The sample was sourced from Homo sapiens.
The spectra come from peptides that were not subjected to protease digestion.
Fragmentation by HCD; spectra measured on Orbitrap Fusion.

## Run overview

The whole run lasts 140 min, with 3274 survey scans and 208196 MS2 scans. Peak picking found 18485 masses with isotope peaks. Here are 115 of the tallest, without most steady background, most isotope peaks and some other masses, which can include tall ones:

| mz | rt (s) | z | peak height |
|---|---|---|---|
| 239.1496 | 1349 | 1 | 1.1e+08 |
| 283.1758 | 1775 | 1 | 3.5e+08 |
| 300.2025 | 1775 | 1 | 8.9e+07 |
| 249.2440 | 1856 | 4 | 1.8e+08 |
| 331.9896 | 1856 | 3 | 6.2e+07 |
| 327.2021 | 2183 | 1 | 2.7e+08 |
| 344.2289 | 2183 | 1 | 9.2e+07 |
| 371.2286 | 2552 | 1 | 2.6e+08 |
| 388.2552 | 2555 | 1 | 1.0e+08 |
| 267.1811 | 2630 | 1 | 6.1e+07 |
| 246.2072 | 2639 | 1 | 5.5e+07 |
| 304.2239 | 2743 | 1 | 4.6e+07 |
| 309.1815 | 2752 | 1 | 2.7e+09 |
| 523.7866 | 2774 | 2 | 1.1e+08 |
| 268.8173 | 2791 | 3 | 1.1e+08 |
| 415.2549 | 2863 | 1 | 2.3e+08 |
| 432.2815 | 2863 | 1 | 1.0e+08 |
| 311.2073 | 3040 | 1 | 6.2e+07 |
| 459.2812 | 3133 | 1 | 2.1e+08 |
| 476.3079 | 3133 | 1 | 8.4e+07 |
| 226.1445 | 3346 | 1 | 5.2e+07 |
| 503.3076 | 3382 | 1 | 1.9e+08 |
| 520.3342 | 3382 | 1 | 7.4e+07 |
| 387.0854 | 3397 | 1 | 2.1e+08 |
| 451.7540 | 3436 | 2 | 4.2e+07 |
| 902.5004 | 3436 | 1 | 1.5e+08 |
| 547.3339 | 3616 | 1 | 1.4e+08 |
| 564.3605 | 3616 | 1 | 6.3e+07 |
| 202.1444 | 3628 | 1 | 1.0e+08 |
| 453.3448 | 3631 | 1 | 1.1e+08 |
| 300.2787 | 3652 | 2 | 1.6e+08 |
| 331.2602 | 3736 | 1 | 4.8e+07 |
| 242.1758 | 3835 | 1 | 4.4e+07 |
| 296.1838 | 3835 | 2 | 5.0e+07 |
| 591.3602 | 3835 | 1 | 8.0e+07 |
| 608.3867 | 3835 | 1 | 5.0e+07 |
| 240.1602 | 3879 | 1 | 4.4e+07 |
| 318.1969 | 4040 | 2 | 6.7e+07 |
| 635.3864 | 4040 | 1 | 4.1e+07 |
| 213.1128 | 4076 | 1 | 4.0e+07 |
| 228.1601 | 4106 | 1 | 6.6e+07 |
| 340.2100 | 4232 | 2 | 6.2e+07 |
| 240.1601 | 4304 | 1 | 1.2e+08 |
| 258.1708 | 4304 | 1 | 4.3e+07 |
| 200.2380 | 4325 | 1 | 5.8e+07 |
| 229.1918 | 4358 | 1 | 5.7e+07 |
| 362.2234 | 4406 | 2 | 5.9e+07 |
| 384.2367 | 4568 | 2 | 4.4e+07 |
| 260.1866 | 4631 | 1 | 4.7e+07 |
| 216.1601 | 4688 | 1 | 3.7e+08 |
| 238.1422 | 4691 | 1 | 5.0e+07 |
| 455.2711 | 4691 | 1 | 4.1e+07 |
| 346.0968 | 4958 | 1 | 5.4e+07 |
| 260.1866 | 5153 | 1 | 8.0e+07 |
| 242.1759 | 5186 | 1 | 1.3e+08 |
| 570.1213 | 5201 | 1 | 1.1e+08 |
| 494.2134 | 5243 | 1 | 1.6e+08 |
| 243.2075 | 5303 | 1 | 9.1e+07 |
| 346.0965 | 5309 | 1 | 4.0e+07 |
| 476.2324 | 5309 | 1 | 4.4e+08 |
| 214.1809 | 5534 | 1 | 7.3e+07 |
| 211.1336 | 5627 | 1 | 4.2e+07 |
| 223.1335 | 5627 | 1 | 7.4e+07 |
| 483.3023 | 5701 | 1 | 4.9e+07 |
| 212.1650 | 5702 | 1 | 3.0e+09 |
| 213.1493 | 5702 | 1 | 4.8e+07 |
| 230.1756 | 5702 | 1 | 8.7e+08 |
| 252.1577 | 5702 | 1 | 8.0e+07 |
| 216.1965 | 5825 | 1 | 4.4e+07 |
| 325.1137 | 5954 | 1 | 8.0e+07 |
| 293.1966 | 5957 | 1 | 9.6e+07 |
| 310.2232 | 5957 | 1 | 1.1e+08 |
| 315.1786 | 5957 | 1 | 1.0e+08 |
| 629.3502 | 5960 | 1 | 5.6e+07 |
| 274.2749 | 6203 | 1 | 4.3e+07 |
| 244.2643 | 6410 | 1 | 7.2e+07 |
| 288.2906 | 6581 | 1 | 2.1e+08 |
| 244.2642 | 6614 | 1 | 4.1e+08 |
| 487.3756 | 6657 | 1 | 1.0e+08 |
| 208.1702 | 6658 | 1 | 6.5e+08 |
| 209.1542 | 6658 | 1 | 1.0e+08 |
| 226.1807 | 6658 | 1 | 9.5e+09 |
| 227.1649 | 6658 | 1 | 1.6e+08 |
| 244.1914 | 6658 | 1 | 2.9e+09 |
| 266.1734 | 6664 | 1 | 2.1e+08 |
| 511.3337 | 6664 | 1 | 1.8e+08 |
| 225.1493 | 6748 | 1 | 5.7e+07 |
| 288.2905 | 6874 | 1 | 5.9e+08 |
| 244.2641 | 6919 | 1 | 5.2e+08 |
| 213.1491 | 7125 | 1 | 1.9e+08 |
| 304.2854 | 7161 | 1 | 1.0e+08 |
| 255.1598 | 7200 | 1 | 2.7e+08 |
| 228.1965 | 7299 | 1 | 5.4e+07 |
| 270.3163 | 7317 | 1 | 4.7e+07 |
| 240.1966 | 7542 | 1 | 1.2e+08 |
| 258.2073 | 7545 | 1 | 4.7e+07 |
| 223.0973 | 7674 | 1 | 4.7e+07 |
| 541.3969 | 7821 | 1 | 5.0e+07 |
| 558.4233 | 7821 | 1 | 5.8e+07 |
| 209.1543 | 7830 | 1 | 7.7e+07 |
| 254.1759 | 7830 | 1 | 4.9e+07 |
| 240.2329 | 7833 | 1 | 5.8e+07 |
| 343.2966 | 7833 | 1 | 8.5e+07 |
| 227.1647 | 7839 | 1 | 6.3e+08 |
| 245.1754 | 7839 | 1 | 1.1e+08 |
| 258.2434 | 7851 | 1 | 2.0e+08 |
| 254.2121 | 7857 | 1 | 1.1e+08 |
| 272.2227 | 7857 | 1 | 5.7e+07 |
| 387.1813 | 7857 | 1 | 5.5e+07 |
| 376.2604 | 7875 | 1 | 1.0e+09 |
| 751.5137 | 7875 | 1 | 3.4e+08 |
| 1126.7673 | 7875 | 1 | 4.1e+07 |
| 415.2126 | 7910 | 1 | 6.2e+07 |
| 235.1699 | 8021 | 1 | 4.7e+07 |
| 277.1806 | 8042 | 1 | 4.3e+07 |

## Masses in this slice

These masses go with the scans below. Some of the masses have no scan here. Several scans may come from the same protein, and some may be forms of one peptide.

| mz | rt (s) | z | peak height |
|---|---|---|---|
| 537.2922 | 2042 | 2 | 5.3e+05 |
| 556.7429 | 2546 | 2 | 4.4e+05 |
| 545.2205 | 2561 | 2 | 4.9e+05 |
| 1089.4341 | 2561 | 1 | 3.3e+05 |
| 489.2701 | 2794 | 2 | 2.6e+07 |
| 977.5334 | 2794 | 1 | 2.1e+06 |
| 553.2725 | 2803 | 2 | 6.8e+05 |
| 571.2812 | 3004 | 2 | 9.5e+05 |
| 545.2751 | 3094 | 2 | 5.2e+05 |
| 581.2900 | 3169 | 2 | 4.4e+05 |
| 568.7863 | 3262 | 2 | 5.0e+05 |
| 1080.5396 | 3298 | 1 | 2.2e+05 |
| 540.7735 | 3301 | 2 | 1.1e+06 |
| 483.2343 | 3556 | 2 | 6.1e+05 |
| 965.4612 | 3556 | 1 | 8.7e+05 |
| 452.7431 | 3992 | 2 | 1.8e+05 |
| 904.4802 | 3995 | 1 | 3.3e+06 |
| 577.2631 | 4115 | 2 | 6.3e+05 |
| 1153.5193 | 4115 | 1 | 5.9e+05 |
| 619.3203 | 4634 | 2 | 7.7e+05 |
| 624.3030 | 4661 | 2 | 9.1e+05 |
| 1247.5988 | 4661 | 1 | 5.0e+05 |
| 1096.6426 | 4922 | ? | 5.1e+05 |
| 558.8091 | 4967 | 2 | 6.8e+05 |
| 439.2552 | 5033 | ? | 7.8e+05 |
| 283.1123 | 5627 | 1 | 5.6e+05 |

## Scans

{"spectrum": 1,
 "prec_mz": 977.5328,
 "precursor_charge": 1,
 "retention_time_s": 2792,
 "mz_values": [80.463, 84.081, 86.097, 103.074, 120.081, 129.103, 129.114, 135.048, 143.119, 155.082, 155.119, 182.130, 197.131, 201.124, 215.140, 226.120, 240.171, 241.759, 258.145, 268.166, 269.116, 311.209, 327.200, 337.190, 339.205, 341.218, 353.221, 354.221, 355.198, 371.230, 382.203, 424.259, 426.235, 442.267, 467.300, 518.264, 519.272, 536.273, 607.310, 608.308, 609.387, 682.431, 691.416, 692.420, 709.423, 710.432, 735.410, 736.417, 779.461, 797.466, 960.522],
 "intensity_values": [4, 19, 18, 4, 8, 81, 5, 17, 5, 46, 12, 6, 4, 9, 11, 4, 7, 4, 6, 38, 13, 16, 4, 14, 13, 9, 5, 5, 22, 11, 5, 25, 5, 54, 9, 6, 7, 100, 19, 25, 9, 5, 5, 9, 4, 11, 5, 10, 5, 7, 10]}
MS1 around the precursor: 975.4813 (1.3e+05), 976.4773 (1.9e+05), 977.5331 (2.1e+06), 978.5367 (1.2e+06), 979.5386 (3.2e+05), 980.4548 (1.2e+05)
Peaks accounted for:
269.116 → y2
382.203 → y3
536.273 → y5
607.310 → y6
735.410 → y7
371.230 → b3
442.267 → b4
709.423 → b7
518.264 → y5-H2O
424.259 → b4-H2O
691.416 → b7-H2O
215.140 → a2
960.522 → precursor-NH3
226.120 → int. APG
258.145 → int. GIS
268.166 → int. PGI
339.205 → int. APGI
355.198 → int. PGIS
84.081 → imm(K-NH3)
86.097 → imm(L/I)
Candidate sequences:
  ELKAPGISY, 99%
Protein: Phosphoinositide 3-kinase regulatory subunit 5 (PIK3R5, Q8WYR1)

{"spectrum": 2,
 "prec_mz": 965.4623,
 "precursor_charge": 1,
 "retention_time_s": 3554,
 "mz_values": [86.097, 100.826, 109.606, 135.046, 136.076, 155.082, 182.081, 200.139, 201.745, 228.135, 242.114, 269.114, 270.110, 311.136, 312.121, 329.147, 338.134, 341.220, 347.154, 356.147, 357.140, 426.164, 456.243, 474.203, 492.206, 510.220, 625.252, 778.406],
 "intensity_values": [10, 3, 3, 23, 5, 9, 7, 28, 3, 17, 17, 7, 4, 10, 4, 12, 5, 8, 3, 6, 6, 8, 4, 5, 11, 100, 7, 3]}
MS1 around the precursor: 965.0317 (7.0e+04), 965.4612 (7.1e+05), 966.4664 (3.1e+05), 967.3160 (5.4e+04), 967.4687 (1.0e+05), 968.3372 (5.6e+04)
Peaks accounted for:
182.081 → y1
269.114 → y2
356.147 → y3
510.220 → y5
625.252 → y6
228.135 → b2
341.220 → b3
456.243 → b4
338.134 → y3-H2O
492.206 → y5-H2O
200.139 → a2
155.082 → int. PG
242.114 → int. PGS
270.110 → int. DPG
329.147 → int. PGSS
357.140 → int. DPGS
86.097 → imm(L/I)
136.076 → imm(Y)
Candidate sequences:
  NLLDPGSSY, 99%
Protein: PRKC apoptosis WT1 regulator protein (PAWR, Q96IZ0)

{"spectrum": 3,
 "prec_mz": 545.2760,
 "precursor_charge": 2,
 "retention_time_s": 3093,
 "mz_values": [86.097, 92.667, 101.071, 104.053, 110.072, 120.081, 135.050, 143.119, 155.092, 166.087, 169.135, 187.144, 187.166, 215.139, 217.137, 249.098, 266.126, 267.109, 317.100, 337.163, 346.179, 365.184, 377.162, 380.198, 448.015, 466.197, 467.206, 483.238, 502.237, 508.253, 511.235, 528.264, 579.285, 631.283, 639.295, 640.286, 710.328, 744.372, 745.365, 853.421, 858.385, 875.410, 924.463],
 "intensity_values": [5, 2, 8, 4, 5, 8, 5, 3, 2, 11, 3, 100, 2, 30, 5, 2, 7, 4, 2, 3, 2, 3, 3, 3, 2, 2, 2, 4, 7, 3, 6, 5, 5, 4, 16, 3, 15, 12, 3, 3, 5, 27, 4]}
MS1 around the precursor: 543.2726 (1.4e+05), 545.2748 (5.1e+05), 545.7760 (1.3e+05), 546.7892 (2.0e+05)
Peaks accounted for:
166.087 → y1
365.184 → y3
502.237 → y4
631.283 → y5
744.372 → y6
875.410 → y7
215.139 → b2
346.179 → b3
853.421 → b7
924.463 → b8
858.385 → y7-NH3
187.144 → a2
249.098 → int. EH-H2O
266.126 → int. HQ
267.109 → int. EH
337.163 → int. HQA
508.253 → int. LEHQ
511.235 → int. MLEH
86.097 → imm(L/I)
101.071 → imm(Q)
104.053 → imm(M)
110.072 → imm(H)
120.081 → imm(F)
Candidate sequences:
  TLMLEHQAF, 99%
Protein: Transformation/transcription domain-associated protein (TRRAP, Q9Y4A5)

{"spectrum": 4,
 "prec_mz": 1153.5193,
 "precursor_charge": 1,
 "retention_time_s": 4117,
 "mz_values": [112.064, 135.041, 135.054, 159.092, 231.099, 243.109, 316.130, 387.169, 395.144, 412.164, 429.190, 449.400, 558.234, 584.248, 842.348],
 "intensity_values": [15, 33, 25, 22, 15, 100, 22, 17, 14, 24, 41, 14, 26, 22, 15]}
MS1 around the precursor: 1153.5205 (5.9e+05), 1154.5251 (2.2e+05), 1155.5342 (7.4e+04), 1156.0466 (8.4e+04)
Peaks accounted for:
412.164 → y3
243.109 → b2
429.190 → b3
558.234 → b4
231.099 → int. TE
316.130 → int. WE
387.169 → int. WEA
159.092 → imm(W)
Candidate sequences:
  NQWEALTEY, 95%
Protein: Transformation/transcription domain-associated protein (TRRAP, Q9Y4A5)

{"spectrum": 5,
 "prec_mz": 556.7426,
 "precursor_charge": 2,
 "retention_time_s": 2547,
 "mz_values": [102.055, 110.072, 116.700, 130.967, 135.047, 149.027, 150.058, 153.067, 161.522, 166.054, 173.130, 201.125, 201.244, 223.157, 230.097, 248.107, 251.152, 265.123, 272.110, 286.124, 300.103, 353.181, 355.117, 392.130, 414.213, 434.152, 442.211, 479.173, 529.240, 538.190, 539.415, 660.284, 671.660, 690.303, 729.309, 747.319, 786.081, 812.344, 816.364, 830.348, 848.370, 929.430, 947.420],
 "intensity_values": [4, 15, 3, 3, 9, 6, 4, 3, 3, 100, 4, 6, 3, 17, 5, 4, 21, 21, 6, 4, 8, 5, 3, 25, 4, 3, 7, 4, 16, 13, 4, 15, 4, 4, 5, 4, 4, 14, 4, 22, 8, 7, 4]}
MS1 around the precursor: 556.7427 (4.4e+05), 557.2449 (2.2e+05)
Peaks accounted for:
166.054 → y1
265.123 → y2
251.152 → b2
414.213 → b3
529.240 → b4
660.284 → b5
747.319 → b6
848.370 → b7
947.420 → b8
102.055 → y1-CH4SO
201.125 → y2-CH4SO
729.309 → b6-H2O
830.348 → b7-H2O
929.430 → b8-H2O
223.157 → a2
110.072 → imm(H)
Candidate sequences:
  HIYDMSTVM(+15.99), 99%
Protein: Splicing factor 3B subunit 2 (SF3B2, Q13435)

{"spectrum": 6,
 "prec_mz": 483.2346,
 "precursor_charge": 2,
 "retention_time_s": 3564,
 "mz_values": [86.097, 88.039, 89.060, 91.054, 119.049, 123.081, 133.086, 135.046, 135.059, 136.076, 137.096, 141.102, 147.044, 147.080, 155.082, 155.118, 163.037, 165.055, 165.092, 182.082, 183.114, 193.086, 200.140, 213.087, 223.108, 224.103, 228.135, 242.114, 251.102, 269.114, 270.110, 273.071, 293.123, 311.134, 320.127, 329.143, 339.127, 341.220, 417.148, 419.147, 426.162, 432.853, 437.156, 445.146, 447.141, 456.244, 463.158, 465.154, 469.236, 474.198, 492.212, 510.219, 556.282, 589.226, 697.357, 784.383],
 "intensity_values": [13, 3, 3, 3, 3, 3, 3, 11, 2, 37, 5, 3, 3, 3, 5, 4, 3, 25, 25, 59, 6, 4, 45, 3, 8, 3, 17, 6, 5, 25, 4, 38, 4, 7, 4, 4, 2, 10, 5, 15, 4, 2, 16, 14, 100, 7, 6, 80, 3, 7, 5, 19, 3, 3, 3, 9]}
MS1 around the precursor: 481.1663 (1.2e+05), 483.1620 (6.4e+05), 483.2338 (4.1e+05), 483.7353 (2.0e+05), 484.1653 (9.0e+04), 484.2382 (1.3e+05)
Same neutral mass as scan 2, at another charge and at about the same time. Shared peaks include that scan's b2, b3, b4, y1, y2 and y5.
Peaks accounted for:
182.082 → y1
269.114 → y2
510.219 → y5
228.135 → b2
341.220 → b3
456.244 → b4
697.357 → b7
784.383 → b8
251.102 → y2-H2O
492.212 → y5-H2O
200.140 → a2
224.103 → int. PGS-H2O
242.114 → int. PGS
270.110 → int. DPG
329.143 → int. PGSS
86.097 → imm(L/I)
88.039 → imm(D)
136.076 → imm(Y)
Candidate sequences:
  NLLDPGSSY, 98%
Protein: PRKC apoptosis WT1 regulator protein (PAWR, Q96IZ0)

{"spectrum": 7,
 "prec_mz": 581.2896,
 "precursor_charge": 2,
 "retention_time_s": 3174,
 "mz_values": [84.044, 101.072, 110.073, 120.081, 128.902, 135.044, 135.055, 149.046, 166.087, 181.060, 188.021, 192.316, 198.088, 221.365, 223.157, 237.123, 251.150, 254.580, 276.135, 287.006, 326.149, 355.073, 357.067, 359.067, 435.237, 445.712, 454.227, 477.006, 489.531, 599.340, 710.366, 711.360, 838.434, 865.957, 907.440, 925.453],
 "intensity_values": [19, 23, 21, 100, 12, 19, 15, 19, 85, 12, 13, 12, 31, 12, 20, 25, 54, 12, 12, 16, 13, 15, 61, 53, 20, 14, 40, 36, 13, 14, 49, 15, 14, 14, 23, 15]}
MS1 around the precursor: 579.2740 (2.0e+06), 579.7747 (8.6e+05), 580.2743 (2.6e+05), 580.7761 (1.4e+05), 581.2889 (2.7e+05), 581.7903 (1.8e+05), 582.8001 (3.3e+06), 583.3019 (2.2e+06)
Peaks accounted for:
166.087 → y1
237.123 → y2
251.150 → b2
435.237 → b4
710.366 → b6
838.434 → b7
925.453 → b8
907.440 → b8-H2O
454.227 → b8-H2O(2+)
223.157 → a2
276.135 → int. FQ
84.044 → imm(Q-NH3)
101.072 → imm(Q)
110.073 → imm(H)
120.081 → imm(F)
Candidate sequences:
  HLPSFQQSAF, 99%
Protein: Lysine-specific demethylase 5A (KDM5A, P29375)

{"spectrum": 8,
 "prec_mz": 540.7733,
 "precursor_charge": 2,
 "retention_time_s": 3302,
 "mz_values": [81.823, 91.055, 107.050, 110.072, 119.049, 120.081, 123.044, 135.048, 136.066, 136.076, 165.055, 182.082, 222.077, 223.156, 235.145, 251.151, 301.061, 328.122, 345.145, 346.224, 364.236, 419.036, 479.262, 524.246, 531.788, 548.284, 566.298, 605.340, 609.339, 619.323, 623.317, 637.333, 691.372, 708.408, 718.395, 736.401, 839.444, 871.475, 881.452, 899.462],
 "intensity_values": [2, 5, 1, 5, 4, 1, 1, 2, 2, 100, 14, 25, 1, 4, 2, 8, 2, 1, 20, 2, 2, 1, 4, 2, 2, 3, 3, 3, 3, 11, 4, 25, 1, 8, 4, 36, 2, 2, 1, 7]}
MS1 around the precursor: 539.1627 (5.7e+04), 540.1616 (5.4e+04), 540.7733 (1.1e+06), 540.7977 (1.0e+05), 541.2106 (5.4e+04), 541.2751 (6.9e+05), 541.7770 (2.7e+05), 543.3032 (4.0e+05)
Peaks accounted for:
182.082 → y1
345.145 → y2
251.151 → b2
364.236 → b3
479.262 → b4
566.298 → b5
637.333 → b6
736.401 → b7
899.462 → b8
346.224 → b3-H2O
548.284 → b5-H2O
619.323 → b6-H2O
718.395 → b7-H2O
881.452 → b8-H2O
223.156 → a2
609.339 → a6
708.408 → a7
871.475 → a8
110.072 → imm(H)
136.076 → imm(Y)
Candidate sequences:
  HLLDSAVYY, 99%
Protein: Guanine nucleotide-binding protein subunit alpha-15 (GNA15, P30679)

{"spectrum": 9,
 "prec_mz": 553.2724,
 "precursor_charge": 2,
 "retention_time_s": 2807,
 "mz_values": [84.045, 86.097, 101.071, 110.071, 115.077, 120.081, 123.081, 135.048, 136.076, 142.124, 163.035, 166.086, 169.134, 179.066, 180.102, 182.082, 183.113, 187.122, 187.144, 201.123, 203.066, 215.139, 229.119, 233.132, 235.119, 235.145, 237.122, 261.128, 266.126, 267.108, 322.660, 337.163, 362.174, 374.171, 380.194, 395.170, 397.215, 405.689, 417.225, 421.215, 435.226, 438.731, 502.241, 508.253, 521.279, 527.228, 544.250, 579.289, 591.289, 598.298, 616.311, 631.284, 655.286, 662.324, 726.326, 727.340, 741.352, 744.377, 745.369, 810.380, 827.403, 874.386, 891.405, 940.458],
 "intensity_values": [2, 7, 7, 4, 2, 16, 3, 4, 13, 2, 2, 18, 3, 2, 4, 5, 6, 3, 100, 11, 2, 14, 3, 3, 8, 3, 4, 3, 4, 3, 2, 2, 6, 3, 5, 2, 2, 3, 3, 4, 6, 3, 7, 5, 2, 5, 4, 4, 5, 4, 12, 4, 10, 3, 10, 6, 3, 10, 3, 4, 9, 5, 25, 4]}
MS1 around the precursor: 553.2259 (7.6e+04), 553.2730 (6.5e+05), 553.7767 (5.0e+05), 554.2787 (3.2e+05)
Compared with scan 3, the neutral mass is about 15.99 Da heavier. Recurring here: that scan's b2, y1, y4 and y5. Shifted by that mass: scan 3's b3 to 362.174, b8 to 940.458, y7 to 891.405.
Peaks accounted for:
166.086 → y1
237.122 → y2
502.241 → y4
631.284 → y5
891.405 → y7
215.139 → b2
362.174 → b3
940.458 → b8
727.340 → y6-NH3
827.403 → y7-CH4SO
187.144 → a2
233.132 → int. LM(+15.99)-CO
261.128 → int. LM(+15.99)
266.126 → int. HQ
267.108 → int. EH
337.163 → int. HQA
380.194 → int. LEH
395.170 → int. EHQ
508.253 → int. LEHQ
527.228 → int. M(+15.99)LEH
84.045 → imm(E-H2O)
86.097 → imm(L/I)
101.071 → imm(Q)
110.071 → imm(H)
120.081 → imm(F)
Candidate sequences:
  TLM(+15.99)LEHQAF, 99%
Protein: Transformation/transcription domain-associated protein (TRRAP, Q9Y4A5)

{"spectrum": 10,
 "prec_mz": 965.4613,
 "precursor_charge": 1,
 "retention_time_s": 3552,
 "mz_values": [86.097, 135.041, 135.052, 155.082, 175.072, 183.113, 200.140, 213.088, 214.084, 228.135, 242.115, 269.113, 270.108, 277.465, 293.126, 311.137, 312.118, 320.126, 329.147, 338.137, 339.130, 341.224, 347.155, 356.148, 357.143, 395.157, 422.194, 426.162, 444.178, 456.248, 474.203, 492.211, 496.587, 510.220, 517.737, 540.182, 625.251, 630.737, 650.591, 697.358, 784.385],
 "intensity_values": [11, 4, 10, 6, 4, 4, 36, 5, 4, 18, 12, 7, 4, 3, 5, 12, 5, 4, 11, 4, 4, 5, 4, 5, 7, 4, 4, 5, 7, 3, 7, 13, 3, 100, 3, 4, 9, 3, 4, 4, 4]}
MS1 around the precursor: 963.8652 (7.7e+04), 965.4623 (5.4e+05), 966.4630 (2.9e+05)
The same neutral mass as scan 6, at another charge and at about the same time. The peaks in common include that scan's b2, b3, b4, b7, b8, y2 and y5.
Peaks accounted for:
269.113 → y2
356.148 → y3
510.220 → y5
625.251 → y6
228.135 → b2
341.224 → b3
456.248 → b4
697.358 → b7
784.385 → b8
338.137 → y3-H2O
395.157 → y4-H2O
492.211 → y5-H2O
200.140 → a2
155.082 → int. PG
175.072 → int. SS
213.088 → int. DP
242.115 → int. PGS
270.108 → int. DPG
329.147 → int. PGSS
357.143 → int. DPGS
86.097 → imm(L/I)
Candidate sequences:
  NLLDPGSSY, 99%
Protein: PRKC apoptosis WT1 regulator protein (PAWR, Q96IZ0)

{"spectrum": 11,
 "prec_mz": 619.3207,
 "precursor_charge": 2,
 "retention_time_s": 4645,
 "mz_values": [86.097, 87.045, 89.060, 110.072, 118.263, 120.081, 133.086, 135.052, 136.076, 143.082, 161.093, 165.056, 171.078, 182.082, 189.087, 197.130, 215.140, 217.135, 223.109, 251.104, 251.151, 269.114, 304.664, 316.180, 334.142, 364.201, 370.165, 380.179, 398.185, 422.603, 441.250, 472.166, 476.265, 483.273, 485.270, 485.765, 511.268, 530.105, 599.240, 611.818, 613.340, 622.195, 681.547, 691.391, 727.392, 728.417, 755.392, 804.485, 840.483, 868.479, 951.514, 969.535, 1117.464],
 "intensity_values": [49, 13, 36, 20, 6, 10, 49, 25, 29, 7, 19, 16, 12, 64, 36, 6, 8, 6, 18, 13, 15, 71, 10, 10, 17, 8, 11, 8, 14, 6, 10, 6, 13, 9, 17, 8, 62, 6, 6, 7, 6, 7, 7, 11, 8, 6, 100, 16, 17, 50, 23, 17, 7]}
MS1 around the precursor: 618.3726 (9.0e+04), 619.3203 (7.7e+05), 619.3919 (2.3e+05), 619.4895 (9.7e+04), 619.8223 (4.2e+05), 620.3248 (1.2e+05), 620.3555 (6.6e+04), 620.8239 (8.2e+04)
Peaks accounted for:
182.082 → y1
269.114 → y2
370.165 → y3
251.151 → b2
398.185 → b3
511.268 → b4
304.664 → b5(2+)
755.392 → b6
868.479 → b7
969.535 → b8
485.270 → b8(2+)
251.104 → y2-H2O
380.179 → b3-H2O
691.391 → b6-CH4SO
951.514 → b8-H2O
476.265 → b8-H2O(2+)
483.273 → a4
840.483 → a7
161.093 → int. TS-CO
171.078 → int. TS-H2O
189.087 → int. TS
197.130 → int. IT-H2O
215.140 → int. IT
86.097 → imm(L/I)
110.072 → imm(H)
120.081 → imm(F)
136.076 → imm(Y)
Candidate sequences:
  HLM(+15.99)LPFITSY, 99%
Protein: Erlin-2 (ERLIN2, O94905)

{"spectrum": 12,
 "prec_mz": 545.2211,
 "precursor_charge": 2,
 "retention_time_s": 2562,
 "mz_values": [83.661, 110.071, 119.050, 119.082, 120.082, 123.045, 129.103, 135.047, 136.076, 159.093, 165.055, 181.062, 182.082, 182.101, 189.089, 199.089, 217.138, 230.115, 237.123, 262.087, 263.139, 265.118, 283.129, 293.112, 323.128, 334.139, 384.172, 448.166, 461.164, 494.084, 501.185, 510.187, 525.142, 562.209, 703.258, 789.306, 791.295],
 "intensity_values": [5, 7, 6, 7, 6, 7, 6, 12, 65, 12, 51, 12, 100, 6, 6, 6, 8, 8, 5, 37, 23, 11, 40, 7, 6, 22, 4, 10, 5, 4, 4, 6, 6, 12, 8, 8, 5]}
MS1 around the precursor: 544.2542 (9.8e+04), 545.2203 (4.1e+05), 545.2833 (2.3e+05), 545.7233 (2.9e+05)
Peaks accounted for:
182.082 → y1
283.129 → y2
262.087 → b2
448.166 → b3
562.209 → b4
265.118 → y2-H2O
703.258 → b6-NH3
789.306 → b7-H2O
189.089 → int. ST
136.076 → imm(Y)
159.093 → imm(W)
Candidate sequences:
  NM(+15.99)WNTGSTY, 99%
Protein: Histone-arginine methyltransferase CARM1 (CARM1, Q86X55)

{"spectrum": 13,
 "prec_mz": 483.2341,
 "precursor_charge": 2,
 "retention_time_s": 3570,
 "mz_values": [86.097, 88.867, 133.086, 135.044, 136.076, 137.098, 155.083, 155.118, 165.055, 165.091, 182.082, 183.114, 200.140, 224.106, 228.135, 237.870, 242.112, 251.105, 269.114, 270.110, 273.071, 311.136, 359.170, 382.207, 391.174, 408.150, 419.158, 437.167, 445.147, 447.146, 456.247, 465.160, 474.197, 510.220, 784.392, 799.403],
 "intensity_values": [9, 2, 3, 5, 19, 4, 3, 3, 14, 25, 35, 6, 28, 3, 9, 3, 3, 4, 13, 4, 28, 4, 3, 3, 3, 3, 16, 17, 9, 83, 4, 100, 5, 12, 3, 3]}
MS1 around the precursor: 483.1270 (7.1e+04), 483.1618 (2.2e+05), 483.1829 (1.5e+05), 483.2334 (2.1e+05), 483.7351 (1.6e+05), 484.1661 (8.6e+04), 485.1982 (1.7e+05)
The same neutral mass as scan 10, in a different charge state and at about the same time. Recurring here: that scan's b2, b4, b8, y2 and y5.
Peaks accounted for:
182.082 → y1
269.114 → y2
510.220 → y5
228.135 → b2
456.247 → b4
784.392 → b8
251.105 → y2-H2O
200.140 → a2
242.112 → int. PGS
270.110 → int. DPG
86.097 → imm(L/I)
136.076 → imm(Y)
Candidate sequences:
  NLLDPGSSY, 98%
Protein: PRKC apoptosis WT1 regulator protein (PAWR, Q96IZ0)

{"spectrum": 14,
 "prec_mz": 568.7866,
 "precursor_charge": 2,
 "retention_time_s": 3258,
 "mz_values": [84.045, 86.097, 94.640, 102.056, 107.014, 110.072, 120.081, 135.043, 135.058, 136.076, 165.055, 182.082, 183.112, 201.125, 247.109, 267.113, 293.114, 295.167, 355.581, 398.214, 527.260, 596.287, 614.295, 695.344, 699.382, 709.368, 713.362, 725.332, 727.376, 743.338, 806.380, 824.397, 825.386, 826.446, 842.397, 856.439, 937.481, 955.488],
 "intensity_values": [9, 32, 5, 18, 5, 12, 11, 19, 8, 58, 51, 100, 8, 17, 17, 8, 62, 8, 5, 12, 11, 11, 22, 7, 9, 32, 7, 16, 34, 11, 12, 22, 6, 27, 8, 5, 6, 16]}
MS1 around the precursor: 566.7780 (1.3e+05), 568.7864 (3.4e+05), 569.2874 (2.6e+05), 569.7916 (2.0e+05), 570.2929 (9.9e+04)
Peaks accounted for:
182.082 → y1
398.214 → b3
527.260 → b4
614.295 → b5
727.376 → b6
826.446 → b7
955.488 → b8
293.114 → y2-H2O
596.287 → b5-H2O
709.368 → b6-H2O
937.481 → b8-H2O
699.382 → a6
183.112 → int. SL-H2O
201.125 → int. SL
84.045 → imm(E-H2O)
86.097 → imm(L/I)
102.056 → imm(E)
110.072 → imm(H)
120.081 → imm(F)
136.076 → imm(Y)
Candidate sequences:
  FLHESLVEY, 99%
Protein: DNA-directed RNA polymerase III subunit RPC2 (POLR3B, Q9NW08)

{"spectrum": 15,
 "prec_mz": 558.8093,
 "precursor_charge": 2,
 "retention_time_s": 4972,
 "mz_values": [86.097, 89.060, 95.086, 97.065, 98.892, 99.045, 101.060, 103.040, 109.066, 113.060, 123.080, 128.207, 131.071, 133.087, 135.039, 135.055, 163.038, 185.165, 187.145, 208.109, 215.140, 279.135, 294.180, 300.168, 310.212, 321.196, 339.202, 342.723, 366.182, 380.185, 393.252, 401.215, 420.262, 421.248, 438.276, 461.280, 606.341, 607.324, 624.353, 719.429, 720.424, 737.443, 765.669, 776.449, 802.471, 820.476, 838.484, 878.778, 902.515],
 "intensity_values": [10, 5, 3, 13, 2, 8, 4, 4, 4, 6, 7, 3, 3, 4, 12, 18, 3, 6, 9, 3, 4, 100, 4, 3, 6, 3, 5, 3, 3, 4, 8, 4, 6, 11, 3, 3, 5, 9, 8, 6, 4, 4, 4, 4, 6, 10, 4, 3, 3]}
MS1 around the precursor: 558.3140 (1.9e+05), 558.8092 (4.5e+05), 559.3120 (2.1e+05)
Peaks accounted for:
279.135 → y2
380.185 → y3
339.202 → b3
438.276 → b4
624.353 → b5
737.443 → b6
838.484 → b7
208.109 → b2-H2O
321.196 → b3-H2O
420.262 → b4-H2O
421.248 → b4-NH3
606.341 → b5-H2O
607.324 → b5-NH3
719.429 → b6-H2O
820.476 → b7-H2O
187.145 → int. IT-CO
215.140 → int. IT
310.212 → int. PIV
86.097 → imm(L/I)
Candidate sequences:
  QPIVWITPY, 99%
Protein: Pescadillo homolog (PES1, O00541)

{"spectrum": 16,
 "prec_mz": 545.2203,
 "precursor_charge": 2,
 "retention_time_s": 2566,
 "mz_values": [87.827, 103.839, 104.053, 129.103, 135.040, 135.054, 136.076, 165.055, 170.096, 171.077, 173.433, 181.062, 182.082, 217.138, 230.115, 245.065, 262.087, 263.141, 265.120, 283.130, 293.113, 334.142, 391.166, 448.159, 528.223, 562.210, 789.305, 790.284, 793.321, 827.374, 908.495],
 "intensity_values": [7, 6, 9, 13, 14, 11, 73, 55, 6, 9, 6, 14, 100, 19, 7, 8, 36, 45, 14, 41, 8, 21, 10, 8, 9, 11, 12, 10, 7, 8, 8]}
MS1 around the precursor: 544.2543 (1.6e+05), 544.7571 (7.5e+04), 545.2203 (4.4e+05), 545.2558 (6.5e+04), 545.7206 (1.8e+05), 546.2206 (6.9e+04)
The same precursor as scan 12 and at about the same time. Shared peaks include that scan's b2, b4, y1 and y2.
Peaks accounted for:
182.082 → y1
283.130 → y2
262.087 → b2
562.210 → b4
265.120 → y2-H2O
789.305 → b7-H2O
790.284 → b7-NH3
104.053 → imm(M)
136.076 → imm(Y)
Candidate sequences:
  NM(+15.99)WNTGSTY, 99%
Protein: Histone-arginine methyltransferase CARM1 (CARM1, Q86X55)

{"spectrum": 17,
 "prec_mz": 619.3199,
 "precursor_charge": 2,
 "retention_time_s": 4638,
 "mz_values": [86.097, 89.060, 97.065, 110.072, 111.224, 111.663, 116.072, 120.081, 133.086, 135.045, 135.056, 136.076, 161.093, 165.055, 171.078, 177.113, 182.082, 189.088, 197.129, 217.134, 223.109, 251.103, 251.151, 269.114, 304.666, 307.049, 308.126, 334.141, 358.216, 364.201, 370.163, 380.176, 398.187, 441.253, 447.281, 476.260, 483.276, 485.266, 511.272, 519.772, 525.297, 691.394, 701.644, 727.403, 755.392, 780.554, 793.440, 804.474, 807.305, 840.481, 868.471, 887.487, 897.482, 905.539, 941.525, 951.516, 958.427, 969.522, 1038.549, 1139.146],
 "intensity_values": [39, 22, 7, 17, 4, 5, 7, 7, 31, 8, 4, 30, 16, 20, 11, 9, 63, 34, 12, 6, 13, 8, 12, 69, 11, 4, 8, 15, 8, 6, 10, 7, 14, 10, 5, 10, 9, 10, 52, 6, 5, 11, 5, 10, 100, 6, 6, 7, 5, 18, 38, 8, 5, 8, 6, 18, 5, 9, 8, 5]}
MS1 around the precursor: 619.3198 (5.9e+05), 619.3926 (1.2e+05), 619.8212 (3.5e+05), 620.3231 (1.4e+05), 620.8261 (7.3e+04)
The same precursor as scan 11 and at about the same time. Recurring here: that scan's b5(2+), b6, b7, b8, b8(2+), y1, y2 and y3.
Peaks accounted for:
182.082 → y1
269.114 → y2
370.163 → y3
251.151 → b2
398.187 → b3
511.272 → b4
304.666 → b5(2+)
755.392 → b6
868.471 → b7
969.522 → b8
485.266 → b8(2+)
251.103 → y2-H2O
380.176 → b3-H2O
691.394 → b6-CH4SO
804.474 → b7-CH4SO
951.516 → b8-H2O
476.260 → b8-H2O(2+)
1038.549 → b9-H2O
519.772 → b9-H2O(2+)
483.276 → a4
727.403 → a6
840.481 → a7
941.525 → a8
161.093 → int. TS-CO
171.078 → int. TS-H2O
189.088 → int. TS
358.216 → int. LPF
86.097 → imm(L/I)
110.072 → imm(H)
120.081 → imm(F)
136.076 → imm(Y)
Candidate sequences:
  HLM(+15.99)LPFITSY, 99%
Protein: Erlin-2 (ERLIN2, O94905)

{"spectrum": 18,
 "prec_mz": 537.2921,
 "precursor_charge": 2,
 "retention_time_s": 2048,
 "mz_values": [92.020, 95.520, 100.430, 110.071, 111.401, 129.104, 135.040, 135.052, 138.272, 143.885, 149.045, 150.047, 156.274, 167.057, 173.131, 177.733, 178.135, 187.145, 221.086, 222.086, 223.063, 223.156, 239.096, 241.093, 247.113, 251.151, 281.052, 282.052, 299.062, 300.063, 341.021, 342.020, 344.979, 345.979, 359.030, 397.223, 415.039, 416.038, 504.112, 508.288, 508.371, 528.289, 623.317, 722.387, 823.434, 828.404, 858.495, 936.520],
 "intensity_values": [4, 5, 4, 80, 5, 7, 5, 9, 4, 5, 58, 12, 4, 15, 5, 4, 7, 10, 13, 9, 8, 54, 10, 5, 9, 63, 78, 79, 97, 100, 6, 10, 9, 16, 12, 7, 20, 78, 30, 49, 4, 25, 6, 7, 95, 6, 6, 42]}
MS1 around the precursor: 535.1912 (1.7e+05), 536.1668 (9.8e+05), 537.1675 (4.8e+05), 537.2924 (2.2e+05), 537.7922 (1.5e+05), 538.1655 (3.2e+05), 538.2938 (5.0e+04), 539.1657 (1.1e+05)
Peaks accounted for:
508.288 → y4
623.317 → y5
722.387 → y6
823.434 → y7
936.520 → y8
251.151 → b2
397.223 → b7(2+)
223.156 → a2
528.289 → precursor-H2O(2+)
110.071 → imm(H)
Candidate sequences:
  HLTVDARVY, 99%
Protein: ADP-sugar pyrophosphatase (NUDT5, Q9UKK9)

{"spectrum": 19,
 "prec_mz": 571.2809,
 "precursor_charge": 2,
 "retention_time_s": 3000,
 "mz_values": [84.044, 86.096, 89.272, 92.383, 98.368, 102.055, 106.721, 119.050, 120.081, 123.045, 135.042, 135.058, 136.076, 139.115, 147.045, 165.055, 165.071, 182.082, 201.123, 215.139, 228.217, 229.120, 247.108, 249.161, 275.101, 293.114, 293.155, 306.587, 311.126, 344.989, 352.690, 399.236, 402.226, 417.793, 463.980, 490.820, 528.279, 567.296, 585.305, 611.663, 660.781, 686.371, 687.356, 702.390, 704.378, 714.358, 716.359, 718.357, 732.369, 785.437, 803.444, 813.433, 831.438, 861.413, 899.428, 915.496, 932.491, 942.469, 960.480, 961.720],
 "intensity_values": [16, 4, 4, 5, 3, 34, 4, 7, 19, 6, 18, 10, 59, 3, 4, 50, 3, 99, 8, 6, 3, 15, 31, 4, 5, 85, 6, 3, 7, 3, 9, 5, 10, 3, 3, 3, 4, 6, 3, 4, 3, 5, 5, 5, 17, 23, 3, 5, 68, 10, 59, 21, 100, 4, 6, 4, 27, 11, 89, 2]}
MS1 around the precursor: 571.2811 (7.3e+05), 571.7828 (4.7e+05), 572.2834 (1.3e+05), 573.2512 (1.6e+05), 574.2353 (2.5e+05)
Peaks accounted for:
182.082 → y1
311.126 → y2
899.428 → y7
399.236 → b3
528.279 → b4
585.305 → b5
293.155 → b5(2+)
732.369 → b6
831.438 → b7
960.480 → b8
293.114 → y2-H2O
714.358 → b6-H2O
813.433 → b7-H2O
942.469 → b8-H2O
102.055 → a1
215.139 → a2
704.378 → a6
803.444 → a7
932.491 → a8
201.123 → int. VE-CO
229.120 → int. VE
84.044 → imm(E-H2O)
86.096 → imm(L/I)
120.081 → imm(F)
136.076 → imm(Y)
Candidate sequences:
  ELREGFVEY, 99%
Protein: Ran-binding protein 6 (RANBP6, O60518)

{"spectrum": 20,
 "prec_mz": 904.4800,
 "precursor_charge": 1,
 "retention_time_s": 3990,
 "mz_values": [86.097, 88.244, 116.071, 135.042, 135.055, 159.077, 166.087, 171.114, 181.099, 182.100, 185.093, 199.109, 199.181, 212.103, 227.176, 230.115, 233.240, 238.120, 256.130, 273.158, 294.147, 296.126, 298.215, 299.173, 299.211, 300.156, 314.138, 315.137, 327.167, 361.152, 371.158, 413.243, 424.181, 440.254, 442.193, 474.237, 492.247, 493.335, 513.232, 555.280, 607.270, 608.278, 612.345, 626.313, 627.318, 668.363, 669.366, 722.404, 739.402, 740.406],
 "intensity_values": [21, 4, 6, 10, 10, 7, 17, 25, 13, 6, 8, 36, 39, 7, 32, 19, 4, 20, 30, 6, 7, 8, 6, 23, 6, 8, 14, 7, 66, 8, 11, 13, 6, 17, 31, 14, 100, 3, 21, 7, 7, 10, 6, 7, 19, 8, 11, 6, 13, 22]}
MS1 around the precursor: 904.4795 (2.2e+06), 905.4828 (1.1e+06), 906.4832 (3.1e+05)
Peaks accounted for:
166.087 → y1
294.147 → y3
492.247 → y5
607.270 → y6
227.176 → b2
298.215 → b3
413.243 → b4
668.363 → b7
739.402 → b8
474.237 → y5-H2O
199.181 → a2
212.103 → int. TGA-H2O
230.115 → int. TGA
238.120 → int. PTG-H2O
256.130 → int. PTG
296.126 → int. DPT-H2O
300.156 → int. LAD
314.138 → int. DPT
327.167 → int. PTGA
371.158 → int. DPTG
86.097 → imm(L/I)
Candidate sequences:
  LLADPTGAF, 99%
Protein: Peroxiredoxin-5, mitochondrial (PRDX5, P30044)

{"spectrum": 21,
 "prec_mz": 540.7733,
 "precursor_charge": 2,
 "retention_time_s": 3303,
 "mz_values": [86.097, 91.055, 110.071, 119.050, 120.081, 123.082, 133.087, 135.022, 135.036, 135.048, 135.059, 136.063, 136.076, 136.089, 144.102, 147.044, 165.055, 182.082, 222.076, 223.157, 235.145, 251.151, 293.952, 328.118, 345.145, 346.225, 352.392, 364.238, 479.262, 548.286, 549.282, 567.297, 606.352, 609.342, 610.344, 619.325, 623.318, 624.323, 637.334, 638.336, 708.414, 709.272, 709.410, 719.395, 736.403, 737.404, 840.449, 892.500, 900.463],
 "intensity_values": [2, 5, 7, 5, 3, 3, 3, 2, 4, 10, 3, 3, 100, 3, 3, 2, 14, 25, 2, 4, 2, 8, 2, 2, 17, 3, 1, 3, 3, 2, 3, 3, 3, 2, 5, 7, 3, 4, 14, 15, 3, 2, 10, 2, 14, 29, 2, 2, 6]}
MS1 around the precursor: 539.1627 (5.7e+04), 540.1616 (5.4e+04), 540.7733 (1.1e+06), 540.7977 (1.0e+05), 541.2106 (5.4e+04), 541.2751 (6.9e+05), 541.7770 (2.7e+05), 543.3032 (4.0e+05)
The same precursor as scan 8 and at about the same time. Shared peaks include scan 8's b2, b3, b4, b6, b7, y1 and y2.
Peaks accounted for:
182.082 → y1
345.145 → y2
251.151 → b2
364.238 → b3
479.262 → b4
637.334 → b6
736.403 → b7
346.225 → b3-H2O
548.286 → b5-H2O
619.325 → b6-H2O
223.157 → a2
609.342 → a6
86.097 → imm(L/I)
110.071 → imm(H)
136.076 → imm(Y)
Candidate sequences:
  HLLDSAVYY, 99%
Protein: Guanine nucleotide-binding protein subunit alpha-15 (GNA15, P30679)

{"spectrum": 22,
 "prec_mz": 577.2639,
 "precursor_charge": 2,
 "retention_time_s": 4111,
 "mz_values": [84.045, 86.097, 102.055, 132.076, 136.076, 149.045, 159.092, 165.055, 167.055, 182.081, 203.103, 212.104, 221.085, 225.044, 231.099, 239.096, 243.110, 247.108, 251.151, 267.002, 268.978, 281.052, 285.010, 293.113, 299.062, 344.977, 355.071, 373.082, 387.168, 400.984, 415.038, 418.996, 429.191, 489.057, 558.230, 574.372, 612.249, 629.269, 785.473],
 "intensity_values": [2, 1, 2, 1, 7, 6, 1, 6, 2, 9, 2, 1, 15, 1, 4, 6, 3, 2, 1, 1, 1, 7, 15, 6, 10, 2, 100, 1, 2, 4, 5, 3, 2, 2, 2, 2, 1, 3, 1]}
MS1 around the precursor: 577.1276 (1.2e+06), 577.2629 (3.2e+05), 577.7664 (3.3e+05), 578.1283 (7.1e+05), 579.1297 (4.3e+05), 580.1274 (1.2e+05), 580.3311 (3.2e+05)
The same neutral mass as scan 4, in a different charge state and at about the same time. The peaks in common include that scan's b2, b3 and b4.
Peaks accounted for:
182.081 → y1
243.110 → b2
429.191 → b3
558.230 → b4
629.269 → b5
293.113 → y2-H2O
612.249 → b5-NH3
84.045 → imm(E-H2O)
86.097 → imm(L/I)
102.055 → imm(E)
136.076 → imm(Y)
159.092 → imm(W)
Candidate sequences:
  NQWEALTEY, 90%
Protein: Transformation/transcription domain-associated protein (TRRAP, Q9Y4A5)

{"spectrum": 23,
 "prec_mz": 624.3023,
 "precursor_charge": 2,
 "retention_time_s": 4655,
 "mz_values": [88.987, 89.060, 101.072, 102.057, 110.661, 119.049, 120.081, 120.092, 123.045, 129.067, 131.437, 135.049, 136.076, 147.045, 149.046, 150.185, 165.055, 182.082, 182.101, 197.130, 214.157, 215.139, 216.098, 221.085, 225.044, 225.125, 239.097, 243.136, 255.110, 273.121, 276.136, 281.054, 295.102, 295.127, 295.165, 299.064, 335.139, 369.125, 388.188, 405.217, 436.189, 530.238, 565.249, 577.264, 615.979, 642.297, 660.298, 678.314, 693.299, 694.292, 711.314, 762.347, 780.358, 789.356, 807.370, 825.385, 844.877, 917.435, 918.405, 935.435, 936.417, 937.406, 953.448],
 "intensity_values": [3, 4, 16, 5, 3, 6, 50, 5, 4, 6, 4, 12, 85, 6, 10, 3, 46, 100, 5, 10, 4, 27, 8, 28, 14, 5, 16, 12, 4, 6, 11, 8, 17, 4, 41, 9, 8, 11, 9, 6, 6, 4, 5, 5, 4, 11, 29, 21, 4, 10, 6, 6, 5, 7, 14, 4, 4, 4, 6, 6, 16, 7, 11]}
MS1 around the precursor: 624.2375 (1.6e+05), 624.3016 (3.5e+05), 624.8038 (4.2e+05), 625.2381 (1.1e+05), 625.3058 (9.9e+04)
Peaks accounted for:
182.082 → y1
295.165 → y2
243.136 → b2
577.264 → b5
678.314 → b6
825.385 → b7
953.448 → b8
405.217 → y3-H2O
225.125 → b2-H2O
388.188 → b3-H2O
660.298 → b6-H2O
807.370 → b7-H2O
935.435 → b8-H2O
936.417 → b8-NH3
102.057 → a1
215.139 → a2
216.098 → int. NT
255.110 → int. GNT-H2O
273.121 → int. GNT
276.136 → int. FQ
335.139 → int. YGN
436.189 → int. YGNT
101.072 → imm(Q)
120.081 → imm(F)
136.076 → imm(Y)
Candidate sequences:
  ELYGNTFQLY, 99%
Protein: Pumilio homolog 3 (PUM3, Q15397)

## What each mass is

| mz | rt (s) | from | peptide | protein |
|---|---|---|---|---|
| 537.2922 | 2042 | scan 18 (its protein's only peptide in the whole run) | HLTVDARVY | NUDT5 (rests on one peptide) |
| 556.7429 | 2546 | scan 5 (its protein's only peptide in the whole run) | HIYDMSTVM(+15.99) | SF3B2 (rests on one peptide) |
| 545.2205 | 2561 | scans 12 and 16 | NM(+15.99)WNTGSTY | CARM1 |
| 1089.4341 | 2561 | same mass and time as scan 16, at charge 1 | NM(+15.99)WNTGSTY | CARM1 |
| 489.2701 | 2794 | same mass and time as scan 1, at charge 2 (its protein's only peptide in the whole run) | ELKAPGISY | PIK3R5 (rests on one peptide) |
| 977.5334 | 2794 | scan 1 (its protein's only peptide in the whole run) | ELKAPGISY | PIK3R5 (rests on one peptide) |
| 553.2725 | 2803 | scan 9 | TLM(+15.99)LEHQAF | TRRAP |
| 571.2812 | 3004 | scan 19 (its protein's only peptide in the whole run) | ELREGFVEY | RANBP6 (rests on one peptide) |
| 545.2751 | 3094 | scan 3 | TLMLEHQAF | TRRAP |
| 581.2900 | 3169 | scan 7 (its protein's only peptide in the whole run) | HLPSFQQSAF | KDM5A (rests on one peptide) |
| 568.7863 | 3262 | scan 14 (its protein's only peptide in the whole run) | FLHESLVEY | POLR3B (rests on one peptide) |
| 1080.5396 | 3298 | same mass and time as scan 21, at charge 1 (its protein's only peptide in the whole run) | HLLDSAVYY | GNA15 (rests on one peptide) |
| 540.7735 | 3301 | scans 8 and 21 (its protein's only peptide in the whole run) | HLLDSAVYY | GNA15 (rests on one peptide) |
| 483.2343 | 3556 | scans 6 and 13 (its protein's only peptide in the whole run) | NLLDPGSSY | PAWR (rests on one peptide) |
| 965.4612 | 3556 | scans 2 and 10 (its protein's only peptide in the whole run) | NLLDPGSSY | PAWR (rests on one peptide) |
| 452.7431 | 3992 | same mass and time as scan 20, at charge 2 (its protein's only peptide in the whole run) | LLADPTGAF | PRDX5 (rests on one peptide) |
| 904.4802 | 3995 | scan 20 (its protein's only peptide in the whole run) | LLADPTGAF | PRDX5 (rests on one peptide) |
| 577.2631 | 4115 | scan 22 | NQWEALTEY | TRRAP |
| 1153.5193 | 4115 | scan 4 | NQWEALTEY | TRRAP |
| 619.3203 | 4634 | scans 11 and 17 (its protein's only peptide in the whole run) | HLM(+15.99)LPFITSY | ERLIN2 (rests on one peptide) |
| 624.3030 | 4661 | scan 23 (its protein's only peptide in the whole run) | ELYGNTFQLY | PUM3 (rests on one peptide) |
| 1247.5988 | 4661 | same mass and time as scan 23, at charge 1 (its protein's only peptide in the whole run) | ELYGNTFQLY | PUM3 (rests on one peptide) |
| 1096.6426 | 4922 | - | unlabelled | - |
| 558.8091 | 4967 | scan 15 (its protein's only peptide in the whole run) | QPIVWITPY | PES1 (rests on one peptide) |
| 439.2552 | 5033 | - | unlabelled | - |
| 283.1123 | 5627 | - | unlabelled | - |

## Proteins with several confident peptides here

- Scans 3, 4, 9 and 22: 2 peptides of Transformation/transcription domain-associated protein (TRRAP, Q9Y4A5). These scans cover residues 2707-2715 and 2832-2840 of its 3859 residues.